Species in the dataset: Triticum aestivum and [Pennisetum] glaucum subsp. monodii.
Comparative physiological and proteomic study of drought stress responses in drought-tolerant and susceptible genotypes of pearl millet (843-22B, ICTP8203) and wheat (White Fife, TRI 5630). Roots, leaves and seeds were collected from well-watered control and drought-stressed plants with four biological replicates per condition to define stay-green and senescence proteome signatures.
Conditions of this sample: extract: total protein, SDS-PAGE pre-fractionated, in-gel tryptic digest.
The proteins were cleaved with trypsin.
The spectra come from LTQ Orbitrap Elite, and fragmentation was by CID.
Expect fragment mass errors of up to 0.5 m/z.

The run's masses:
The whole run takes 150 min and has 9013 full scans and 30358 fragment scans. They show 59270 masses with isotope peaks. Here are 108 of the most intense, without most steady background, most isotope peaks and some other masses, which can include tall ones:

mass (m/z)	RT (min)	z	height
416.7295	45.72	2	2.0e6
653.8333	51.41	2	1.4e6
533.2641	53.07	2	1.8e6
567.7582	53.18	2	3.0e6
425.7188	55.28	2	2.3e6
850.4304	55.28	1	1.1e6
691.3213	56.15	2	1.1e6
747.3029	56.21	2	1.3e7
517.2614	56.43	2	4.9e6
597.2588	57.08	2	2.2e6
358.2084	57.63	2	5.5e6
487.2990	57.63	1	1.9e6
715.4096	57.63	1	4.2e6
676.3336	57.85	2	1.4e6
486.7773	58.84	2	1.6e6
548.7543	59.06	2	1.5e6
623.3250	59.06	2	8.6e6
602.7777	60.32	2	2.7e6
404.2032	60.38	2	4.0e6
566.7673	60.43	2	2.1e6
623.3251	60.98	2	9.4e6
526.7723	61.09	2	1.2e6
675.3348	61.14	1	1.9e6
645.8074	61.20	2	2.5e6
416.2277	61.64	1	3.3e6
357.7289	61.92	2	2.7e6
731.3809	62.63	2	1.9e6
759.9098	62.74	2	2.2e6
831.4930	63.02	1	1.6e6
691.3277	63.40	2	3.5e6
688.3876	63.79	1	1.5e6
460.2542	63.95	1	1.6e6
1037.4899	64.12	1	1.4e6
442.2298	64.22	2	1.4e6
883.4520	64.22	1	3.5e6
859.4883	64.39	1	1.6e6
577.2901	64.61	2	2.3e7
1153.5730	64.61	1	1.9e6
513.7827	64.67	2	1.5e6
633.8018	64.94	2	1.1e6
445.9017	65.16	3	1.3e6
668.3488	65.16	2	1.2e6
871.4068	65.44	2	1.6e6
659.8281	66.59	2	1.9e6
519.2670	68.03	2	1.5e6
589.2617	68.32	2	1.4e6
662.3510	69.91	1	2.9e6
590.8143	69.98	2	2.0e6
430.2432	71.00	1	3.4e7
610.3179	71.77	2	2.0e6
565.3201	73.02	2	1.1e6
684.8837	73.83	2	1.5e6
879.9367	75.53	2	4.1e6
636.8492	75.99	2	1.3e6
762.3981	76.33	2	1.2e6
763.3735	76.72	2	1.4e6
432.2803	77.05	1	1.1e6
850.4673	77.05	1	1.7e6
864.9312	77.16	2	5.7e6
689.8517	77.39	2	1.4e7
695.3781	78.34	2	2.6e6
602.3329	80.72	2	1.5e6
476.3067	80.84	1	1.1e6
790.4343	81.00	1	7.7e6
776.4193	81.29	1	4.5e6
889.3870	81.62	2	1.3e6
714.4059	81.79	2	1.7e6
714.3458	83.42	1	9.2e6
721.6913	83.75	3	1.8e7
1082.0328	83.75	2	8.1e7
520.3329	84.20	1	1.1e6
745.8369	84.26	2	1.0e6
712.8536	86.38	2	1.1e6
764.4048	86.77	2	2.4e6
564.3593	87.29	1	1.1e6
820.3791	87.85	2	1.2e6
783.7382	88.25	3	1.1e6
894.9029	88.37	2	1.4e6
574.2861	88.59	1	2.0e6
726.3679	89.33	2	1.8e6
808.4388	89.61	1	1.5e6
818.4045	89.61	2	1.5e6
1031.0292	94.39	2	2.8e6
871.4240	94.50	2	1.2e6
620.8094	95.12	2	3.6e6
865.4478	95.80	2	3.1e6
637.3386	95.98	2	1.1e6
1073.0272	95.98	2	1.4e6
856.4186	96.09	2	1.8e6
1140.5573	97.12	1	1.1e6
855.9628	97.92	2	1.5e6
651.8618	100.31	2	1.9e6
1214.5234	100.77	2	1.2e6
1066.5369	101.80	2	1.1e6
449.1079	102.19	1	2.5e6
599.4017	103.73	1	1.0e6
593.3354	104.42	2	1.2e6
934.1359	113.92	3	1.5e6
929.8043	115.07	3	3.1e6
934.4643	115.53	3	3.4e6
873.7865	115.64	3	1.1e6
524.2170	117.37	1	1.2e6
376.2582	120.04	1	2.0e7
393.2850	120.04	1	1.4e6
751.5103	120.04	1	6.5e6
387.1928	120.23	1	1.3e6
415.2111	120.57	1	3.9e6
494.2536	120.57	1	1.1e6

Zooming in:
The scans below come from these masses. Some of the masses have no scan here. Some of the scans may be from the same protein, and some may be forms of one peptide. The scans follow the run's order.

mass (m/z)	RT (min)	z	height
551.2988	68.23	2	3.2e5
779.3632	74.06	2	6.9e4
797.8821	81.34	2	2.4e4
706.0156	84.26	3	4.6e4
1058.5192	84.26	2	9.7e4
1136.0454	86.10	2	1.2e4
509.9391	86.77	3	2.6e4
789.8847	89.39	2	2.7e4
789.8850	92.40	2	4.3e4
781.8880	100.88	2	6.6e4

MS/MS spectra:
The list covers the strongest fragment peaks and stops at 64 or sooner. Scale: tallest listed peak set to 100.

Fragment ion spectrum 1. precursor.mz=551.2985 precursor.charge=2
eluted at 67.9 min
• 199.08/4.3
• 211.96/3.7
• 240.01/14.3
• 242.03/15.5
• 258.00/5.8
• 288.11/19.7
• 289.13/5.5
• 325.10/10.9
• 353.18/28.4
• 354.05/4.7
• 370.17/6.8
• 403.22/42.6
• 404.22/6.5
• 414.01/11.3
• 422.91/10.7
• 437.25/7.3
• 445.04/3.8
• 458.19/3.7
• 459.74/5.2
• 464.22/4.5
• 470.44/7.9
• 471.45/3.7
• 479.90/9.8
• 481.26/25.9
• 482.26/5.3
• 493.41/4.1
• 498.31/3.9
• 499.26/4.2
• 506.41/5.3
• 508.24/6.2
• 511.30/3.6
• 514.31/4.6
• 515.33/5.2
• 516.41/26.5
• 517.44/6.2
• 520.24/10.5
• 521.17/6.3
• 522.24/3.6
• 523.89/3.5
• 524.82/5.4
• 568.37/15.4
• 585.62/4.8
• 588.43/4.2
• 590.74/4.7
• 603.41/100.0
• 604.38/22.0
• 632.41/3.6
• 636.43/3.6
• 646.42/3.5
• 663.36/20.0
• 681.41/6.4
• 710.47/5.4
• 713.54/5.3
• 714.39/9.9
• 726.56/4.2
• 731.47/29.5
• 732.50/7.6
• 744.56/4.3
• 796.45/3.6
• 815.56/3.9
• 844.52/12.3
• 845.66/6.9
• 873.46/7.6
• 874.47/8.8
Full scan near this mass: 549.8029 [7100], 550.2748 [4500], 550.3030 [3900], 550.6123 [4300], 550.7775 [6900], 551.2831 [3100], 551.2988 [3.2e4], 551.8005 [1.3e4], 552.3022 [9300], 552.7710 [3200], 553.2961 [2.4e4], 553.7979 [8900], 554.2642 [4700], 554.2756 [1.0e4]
Peaks accounted for: y2 288.11; y3 403.22; y4 516.41; y5 603.41; y6 731.47; y7 844.52; y7^2 422.91; b4 499.26; y4-H2O 498.31; y6-NH3 714.39; y7-H2O^2 414.01; b2-H2O 240.01; b3-H2O 353.18; b4-H2O 481.26; b5-H2O 568.37; b6-H2O 681.41; b7-H2O 796.45; b3-H2O 13C 354.05; y3 13C 404.22; y4 13C 517.44; y5 13C 604.38; y6 13C 732.50; y7 13C 845.66
Likeliest peptide: EQLQSIDLR, 0.98
Protein: Endoplasmic reticulum transmembrane protein (CFC21_098942, A0A9R1LXW0, Triticum aestivum)

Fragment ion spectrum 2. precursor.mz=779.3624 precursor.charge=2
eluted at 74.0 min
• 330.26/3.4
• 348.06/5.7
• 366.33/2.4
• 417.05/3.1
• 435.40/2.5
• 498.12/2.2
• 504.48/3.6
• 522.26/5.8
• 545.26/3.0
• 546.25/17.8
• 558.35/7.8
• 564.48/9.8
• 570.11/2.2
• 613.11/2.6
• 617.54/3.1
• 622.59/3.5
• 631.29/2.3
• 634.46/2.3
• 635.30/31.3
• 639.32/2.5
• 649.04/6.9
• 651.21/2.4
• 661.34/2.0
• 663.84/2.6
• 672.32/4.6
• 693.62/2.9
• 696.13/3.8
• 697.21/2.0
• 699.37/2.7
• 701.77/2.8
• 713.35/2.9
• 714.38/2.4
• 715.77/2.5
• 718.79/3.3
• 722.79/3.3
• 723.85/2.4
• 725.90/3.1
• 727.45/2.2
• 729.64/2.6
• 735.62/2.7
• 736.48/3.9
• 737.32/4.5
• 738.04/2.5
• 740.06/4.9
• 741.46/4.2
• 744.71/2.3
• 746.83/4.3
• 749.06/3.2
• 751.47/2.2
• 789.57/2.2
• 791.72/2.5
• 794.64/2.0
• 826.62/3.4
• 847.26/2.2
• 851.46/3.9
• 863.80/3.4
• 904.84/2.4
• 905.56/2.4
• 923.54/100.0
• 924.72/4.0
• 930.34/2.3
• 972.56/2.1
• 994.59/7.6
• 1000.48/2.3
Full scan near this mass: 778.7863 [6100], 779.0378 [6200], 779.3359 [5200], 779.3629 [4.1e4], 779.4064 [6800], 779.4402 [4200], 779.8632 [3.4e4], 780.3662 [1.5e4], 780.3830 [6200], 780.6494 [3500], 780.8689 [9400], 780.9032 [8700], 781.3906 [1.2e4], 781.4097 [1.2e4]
Peaks accounted for: y6 558.35; y7 672.32; y10 923.54; y11 994.59; b4 435.40; b5 564.48; b6 635.30; b10 1000.48; y10-H2O 905.56; b3-H2O 330.26; b5-H2O 546.25; y10 13C 924.72
Likeliest peptide: (ac)-ASFSEAPPGNPDAGAK, 0.99
Protein: Cytochrome c (P00068, Triticum aestivum)

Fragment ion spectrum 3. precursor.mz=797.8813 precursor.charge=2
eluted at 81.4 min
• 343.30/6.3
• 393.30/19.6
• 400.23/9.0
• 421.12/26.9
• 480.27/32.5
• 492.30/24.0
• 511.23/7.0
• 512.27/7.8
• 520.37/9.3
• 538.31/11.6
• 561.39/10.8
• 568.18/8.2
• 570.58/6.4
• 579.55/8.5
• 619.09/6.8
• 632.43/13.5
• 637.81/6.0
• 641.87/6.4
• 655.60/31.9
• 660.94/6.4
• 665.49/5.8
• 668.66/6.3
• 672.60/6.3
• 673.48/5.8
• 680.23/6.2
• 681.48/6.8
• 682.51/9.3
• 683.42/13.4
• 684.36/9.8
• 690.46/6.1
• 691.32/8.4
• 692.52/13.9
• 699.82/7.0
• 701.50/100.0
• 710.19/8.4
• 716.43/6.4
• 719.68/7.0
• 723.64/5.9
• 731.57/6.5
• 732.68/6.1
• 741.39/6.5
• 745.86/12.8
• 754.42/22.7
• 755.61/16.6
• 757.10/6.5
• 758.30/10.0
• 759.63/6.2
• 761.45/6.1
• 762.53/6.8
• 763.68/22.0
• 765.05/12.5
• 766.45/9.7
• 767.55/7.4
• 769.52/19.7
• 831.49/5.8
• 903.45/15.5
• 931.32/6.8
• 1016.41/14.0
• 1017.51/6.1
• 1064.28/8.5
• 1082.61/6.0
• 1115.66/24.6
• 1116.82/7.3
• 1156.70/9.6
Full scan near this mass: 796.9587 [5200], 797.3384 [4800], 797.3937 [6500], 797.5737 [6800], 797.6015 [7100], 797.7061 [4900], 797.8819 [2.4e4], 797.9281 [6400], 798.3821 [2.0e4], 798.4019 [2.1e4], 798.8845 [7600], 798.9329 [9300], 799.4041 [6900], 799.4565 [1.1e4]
Peaks accounted for: y4 480.27; y5 579.55; y6 692.52; y7 763.68; b5 632.43; b8 903.45; b9 1016.41; b10 1115.66; y5-H2O 561.39; b6-H2O 701.50; a6 691.32; b9 13C 1017.51; b10 13C 1116.82
Likeliest peptide: (ac)-ANM(ox)QESLALVGTM(ox)R, 0.99
Protein: Guanine nucleotide-binding protein subunit beta-like protein A (CFC21_008707, A0A9R1DGW6, Triticum aestivum)

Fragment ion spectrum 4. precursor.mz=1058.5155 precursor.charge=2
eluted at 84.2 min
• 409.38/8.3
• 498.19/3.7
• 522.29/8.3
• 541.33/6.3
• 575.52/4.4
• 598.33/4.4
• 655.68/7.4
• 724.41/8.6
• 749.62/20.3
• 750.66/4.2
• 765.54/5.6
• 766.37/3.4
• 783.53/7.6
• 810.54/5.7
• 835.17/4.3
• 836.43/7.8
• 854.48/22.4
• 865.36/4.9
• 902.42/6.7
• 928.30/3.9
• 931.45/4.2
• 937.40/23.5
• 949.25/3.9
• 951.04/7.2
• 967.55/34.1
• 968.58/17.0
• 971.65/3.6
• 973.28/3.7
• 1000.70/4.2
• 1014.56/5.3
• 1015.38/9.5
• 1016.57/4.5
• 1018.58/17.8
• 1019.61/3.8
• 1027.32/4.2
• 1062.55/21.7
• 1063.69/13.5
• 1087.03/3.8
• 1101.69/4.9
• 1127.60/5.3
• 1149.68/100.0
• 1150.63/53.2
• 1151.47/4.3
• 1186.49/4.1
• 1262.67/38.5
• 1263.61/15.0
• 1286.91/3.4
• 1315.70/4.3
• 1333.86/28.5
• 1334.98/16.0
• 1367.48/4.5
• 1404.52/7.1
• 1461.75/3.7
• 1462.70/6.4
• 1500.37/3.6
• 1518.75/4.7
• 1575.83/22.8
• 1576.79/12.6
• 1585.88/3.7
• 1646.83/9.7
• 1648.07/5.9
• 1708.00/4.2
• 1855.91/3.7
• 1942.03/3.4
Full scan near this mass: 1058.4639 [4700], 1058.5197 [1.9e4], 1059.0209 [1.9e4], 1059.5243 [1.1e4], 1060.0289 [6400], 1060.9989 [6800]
Peaks accounted for: y3 409.38; y4 522.29; y6 749.62; y9 1062.55; y10 1149.68; y11 1262.67; y12 1333.86; y14 1461.75; y15 1518.75; y16 1575.83; y17 1646.83; y19^2 937.40; b6 541.33; b7 598.33; b10 783.53; b11 854.48; b12 967.55; b19 1708.00; b21 1942.03; y12-H2O 1315.70; y19-NH3 1855.91; b10-H2O 765.54; b11-H2O 836.43; y6 13C 750.66; b10-H2O 13C 766.37; b12 13C 968.58; y9 13C 1063.69; y10 13C 1150.63; y11 13C 1263.61; y12 13C 1334.98
Likeliest peptide: AGDPEAGGGAALSPTDQVLFSR, 0.99
Protein: Endoplasmic reticulum transmembrane protein (CFC21_098942, A0A9R1LXW0, Triticum aestivum)

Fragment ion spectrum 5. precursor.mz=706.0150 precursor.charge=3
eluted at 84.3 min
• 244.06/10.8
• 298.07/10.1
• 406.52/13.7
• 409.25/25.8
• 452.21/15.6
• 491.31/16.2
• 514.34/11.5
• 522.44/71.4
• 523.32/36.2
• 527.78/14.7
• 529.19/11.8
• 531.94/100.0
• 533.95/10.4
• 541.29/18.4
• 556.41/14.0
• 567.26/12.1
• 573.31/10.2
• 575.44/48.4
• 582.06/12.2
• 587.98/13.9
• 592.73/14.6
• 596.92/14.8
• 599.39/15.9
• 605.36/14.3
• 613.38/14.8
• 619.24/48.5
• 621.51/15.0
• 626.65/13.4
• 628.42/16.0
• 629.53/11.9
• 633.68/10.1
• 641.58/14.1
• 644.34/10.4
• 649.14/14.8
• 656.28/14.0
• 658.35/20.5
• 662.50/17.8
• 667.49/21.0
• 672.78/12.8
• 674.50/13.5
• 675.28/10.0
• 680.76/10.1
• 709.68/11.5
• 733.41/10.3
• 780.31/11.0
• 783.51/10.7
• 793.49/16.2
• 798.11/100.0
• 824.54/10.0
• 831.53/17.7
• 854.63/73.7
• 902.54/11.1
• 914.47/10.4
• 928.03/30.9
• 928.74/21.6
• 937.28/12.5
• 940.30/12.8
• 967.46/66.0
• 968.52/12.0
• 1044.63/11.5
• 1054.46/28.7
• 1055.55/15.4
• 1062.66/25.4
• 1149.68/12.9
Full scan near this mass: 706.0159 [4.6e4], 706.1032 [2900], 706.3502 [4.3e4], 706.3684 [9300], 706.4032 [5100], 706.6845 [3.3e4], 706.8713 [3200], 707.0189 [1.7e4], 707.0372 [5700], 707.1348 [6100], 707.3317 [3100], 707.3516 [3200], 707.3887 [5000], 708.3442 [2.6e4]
Same neutral mass as scan 4, at another charge and at about the same time. Shared peaks include that scan's b6, b10, b12, y3, y4, y9, y10 and y19^2.
Peaks accounted for: y3 409.25; y4 522.44; y5 621.51; y9 1062.66; y9^2 531.94; y10 1149.68; y10^2 575.44; y12^2 667.49; y19^2 937.28; b3 244.06; b6 541.29; b10 783.51; b12 967.46; b13 1054.46; b13^2 527.78; b18^2 798.11; b19^2 854.63; b20^2 928.03; y9-H2O 1044.63; b5-H2O 452.21; b12 13C 968.52; b13 13C 1055.55
Likeliest peptide: AGDPEAGGGAALSPTDQVLFSR, 0.90
Protein: Endoplasmic reticulum transmembrane protein (CFC21_098942, A0A9R1LXW0, Triticum aestivum)

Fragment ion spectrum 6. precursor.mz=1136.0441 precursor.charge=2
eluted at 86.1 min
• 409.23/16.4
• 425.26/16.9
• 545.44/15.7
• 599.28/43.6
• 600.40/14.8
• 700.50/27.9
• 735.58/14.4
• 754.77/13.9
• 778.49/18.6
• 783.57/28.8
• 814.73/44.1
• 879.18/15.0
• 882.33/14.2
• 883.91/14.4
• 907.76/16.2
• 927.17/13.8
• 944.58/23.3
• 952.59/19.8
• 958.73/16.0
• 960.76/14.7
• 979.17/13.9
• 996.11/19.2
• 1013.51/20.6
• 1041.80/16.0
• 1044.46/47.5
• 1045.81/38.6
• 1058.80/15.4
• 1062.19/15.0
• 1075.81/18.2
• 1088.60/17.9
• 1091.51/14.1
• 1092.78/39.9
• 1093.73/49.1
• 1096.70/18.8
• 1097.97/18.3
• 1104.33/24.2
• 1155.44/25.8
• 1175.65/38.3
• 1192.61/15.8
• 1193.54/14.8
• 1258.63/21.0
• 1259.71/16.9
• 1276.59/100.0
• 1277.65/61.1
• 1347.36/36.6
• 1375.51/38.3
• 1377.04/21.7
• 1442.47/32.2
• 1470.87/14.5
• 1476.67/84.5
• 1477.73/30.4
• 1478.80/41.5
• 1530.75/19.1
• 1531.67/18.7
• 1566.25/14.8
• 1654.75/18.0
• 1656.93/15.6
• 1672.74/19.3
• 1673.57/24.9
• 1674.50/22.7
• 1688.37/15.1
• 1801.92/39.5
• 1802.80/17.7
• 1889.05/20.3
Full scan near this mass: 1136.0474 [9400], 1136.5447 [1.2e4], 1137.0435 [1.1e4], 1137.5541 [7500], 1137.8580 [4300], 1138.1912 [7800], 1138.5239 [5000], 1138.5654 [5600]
Peaks accounted for: y5 599.28; y6 700.50; y7 814.73; y9 1044.46; y10 1175.65; y11 1276.59; y12 1375.51; y13 1476.67; y16 1801.92; y17^2 958.73; b10 1096.70; b15 1672.74; y11-H2O 1258.63; b7-NH3 778.49; b15-H2O 1654.75; y5 13C 600.40; y11-H2O 13C 1259.71; y11 13C 1277.65; y13 13C 1477.73; b15 13C 1673.57; y16 13C 1802.80
Likeliest peptide: ELINPEVTVTMTENTPDDPR, 0.99
Protein: UDP-glucuronate decarboxylase (LOC123097883, W5DZS4, Triticum aestivum)

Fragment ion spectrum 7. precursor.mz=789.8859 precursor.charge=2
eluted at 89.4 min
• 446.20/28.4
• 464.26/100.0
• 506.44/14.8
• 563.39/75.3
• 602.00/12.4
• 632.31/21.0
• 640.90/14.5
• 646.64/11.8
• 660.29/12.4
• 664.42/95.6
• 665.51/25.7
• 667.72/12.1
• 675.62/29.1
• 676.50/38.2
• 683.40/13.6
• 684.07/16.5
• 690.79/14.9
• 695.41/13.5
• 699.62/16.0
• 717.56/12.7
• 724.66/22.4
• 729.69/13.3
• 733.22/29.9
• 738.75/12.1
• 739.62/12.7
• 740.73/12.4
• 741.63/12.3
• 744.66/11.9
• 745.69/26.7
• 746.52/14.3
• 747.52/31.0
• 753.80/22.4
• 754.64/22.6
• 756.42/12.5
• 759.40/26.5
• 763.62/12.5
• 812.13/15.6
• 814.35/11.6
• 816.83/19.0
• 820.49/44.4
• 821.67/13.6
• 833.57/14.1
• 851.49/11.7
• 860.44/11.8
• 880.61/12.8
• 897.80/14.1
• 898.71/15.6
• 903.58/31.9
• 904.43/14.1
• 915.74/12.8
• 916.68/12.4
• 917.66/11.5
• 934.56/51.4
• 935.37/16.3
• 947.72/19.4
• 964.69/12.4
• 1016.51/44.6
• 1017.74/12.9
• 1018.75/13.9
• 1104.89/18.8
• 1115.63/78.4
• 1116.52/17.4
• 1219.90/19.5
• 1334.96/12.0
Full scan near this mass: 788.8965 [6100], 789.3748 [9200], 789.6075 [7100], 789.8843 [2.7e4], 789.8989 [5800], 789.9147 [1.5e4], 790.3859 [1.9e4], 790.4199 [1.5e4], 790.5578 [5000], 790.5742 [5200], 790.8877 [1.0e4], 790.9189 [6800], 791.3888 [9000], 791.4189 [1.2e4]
Relative to scan 3, the neutral mass is about 15.99 Da lighter. The peaks in common include that scan's b5, b8, b9 and b10. Moved by the same mass: that scan's y4 to 464.26, y5 to 563.39, y6 to 676.50, y7 to 747.52.
Peaks accounted for: y4 464.26; y5 563.39; y6 676.50; y7 747.52; y8 860.44; y9 947.72; b5 632.31; b8 903.58; b9 1016.51; b10 1115.63; b7-H2O 814.35; b8 13C 904.43; b10 13C 1116.52
Likeliest peptide: (ac)-ANM(ox)QESLALVGTMR, 0.99
Protein: Guanine nucleotide-binding protein subunit beta-like protein A (CFC21_008707, A0A9R1DGW6, Triticum aestivum)

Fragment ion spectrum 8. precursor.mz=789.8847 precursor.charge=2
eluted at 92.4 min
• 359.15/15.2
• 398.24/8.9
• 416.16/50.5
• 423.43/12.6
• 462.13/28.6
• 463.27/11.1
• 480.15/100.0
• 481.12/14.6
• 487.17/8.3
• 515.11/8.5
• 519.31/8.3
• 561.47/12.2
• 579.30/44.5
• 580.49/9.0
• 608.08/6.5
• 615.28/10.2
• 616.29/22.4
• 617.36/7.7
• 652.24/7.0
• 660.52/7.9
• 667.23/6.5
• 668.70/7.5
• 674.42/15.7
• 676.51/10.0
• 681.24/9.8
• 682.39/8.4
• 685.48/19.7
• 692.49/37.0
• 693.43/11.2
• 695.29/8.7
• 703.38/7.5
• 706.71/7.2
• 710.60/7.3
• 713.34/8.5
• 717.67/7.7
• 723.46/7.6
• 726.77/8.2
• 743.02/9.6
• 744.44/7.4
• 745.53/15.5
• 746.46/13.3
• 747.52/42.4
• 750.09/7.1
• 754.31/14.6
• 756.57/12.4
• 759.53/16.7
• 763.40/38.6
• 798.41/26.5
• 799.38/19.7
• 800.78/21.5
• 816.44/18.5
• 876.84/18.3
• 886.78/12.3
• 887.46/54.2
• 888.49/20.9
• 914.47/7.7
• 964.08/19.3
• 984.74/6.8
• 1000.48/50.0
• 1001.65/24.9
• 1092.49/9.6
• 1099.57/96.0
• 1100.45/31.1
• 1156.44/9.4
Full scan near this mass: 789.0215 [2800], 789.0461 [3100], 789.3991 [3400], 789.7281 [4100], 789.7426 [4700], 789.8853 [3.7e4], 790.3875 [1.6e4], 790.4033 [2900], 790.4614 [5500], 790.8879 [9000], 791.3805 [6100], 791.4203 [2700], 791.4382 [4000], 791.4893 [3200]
Relative to scan 3, the neutral mass is about 15.99 Da lighter. The peaks in common include scan 3's y4, y5, y6 and y7. Shifted by that mass: that scan's b5 to 616.29, b8 to 887.46, b9 to 1000.48, b10 to 1099.57.
Peaks accounted for: y4 480.15; y5 579.30; y6 692.49; y7 763.40; y10 1092.49; y12^2 676.51; b3 359.15; b4 487.17; b5 616.29; b6 703.38; b7 816.44; b8 887.46; b9 1000.48; b10 1099.57; b11 1156.44; y6-H2O 674.42; b7-H2O 798.41; y4 13C 481.12; y5 13C 580.49; b5 13C 617.36; y6 13C 693.43; b8 13C 888.49; b9 13C 1001.65; b10 13C 1100.45
Likeliest peptide: (ac)-ANMQESLALVGTM(ox)R, 0.99
Protein: Guanine nucleotide-binding protein subunit beta-like protein A (CFC21_008707, A0A9R1DGW6, Triticum aestivum)

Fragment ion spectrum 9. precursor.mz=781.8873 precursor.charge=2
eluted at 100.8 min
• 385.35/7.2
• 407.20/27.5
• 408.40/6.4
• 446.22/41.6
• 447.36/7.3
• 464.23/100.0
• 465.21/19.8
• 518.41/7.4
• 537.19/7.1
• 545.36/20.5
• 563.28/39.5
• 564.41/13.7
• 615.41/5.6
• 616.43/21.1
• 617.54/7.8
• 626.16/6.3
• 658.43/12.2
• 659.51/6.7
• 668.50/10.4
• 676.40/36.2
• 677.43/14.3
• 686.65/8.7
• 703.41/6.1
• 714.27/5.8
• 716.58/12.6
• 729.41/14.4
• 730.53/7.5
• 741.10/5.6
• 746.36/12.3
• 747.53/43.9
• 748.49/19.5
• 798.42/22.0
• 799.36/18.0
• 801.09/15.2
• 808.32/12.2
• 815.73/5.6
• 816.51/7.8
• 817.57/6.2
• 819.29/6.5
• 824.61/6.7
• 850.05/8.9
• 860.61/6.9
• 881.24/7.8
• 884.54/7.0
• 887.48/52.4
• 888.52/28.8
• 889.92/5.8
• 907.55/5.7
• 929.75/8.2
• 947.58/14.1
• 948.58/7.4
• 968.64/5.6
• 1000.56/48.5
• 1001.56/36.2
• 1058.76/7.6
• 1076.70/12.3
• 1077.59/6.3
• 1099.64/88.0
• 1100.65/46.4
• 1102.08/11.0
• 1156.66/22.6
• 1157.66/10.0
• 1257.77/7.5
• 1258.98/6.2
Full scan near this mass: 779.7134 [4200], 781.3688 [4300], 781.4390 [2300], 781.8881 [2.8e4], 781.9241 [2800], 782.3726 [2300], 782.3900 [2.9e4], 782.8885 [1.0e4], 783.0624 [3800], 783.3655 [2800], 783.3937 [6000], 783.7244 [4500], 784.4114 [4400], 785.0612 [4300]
Compared with scan 8, this peptide measures about 15.99 Da lighter. Recurring here: scan 8's b5, b6, b7, b8, b9, b10 and b11. Shifted by that mass: that scan's y4 to 464.23, y5 to 563.28, y6 to 676.40, y7 to 747.53, y10 to 1076.70.
Peaks accounted for: y3 407.20; y4 464.23; y5 563.28; y6 676.40; y7 747.53; y8 860.61; y9 947.58; y10 1076.70; y12^2 668.50; b5 616.43; b6 703.41; b7 816.51; b8 887.48; b9 1000.56; b10 1099.64; b11 1156.66; b12 1257.77; y5-H2O 545.36; y6-H2O 658.43; y7-H2O 729.41; y10-H2O 1058.76; y13-H2O^2 716.58; b7-H2O 798.42; y3 13C 408.40; y4 13C 465.21; y5 13C 564.41; b5 13C 617.54; y6 13C 677.43; y7 13C 748.49; b8 13C 888.52; y9 13C 948.58; b9 13C 1001.56; y10 13C 1077.59; b10 13C 1100.65; b11 13C 1157.66
Likeliest peptide: (ac)-ANMQESLALVGTMR, 0.99
Protein: Guanine nucleotide-binding protein subunit beta-like protein A (CFC21_008707, A0A9R1DGW6, Triticum aestivum)

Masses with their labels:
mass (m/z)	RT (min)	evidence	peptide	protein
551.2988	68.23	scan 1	EQLQSIDLR	Endoplasmic reticulum transmembrane protein (A0A9R1LXW0)
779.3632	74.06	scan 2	(ac)-ASFSEAPPGNPDAGAK	Cytochrome c (P00068)
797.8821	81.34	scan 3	(ac)-ANM(ox)QESLALVGTM(ox)R	Guanine nucleotide-binding protein subunit beta-like protein A (A0A9R1DGW6)
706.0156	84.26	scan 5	AGDPEAGGGAALSPTDQVLFSR	Endoplasmic reticulum transmembrane protein (A0A9R1LXW0)
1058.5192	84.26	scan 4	AGDPEAGGGAALSPTDQVLFSR	Endoplasmic reticulum transmembrane protein (A0A9R1LXW0)
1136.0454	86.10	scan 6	ELINPEVTVTMTENTPDDPR	UDP-glucuronate decarboxylase (W5DZS4)
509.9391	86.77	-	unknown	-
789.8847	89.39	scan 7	(ac)-ANM(ox)QESLALVGTMR	Guanine nucleotide-binding protein subunit beta-like protein A (A0A9R1DGW6)
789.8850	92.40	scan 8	(ac)-ANMQESLALVGTM(ox)R	Guanine nucleotide-binding protein subunit beta-like protein A (A0A9R1DGW6)
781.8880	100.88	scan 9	(ac)-ANMQESLALVGTMR	Guanine nucleotide-binding protein subunit beta-like protein A (A0A9R1DGW6)

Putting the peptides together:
- Scans 1, 4 and 5: 2 peptides of Endoplasmic reticulum transmembrane protein (CFC21_098942, A0A9R1LXW0, Triticum aestivum). These scans cover residues 71-92 and 209-217 of its 222 residues.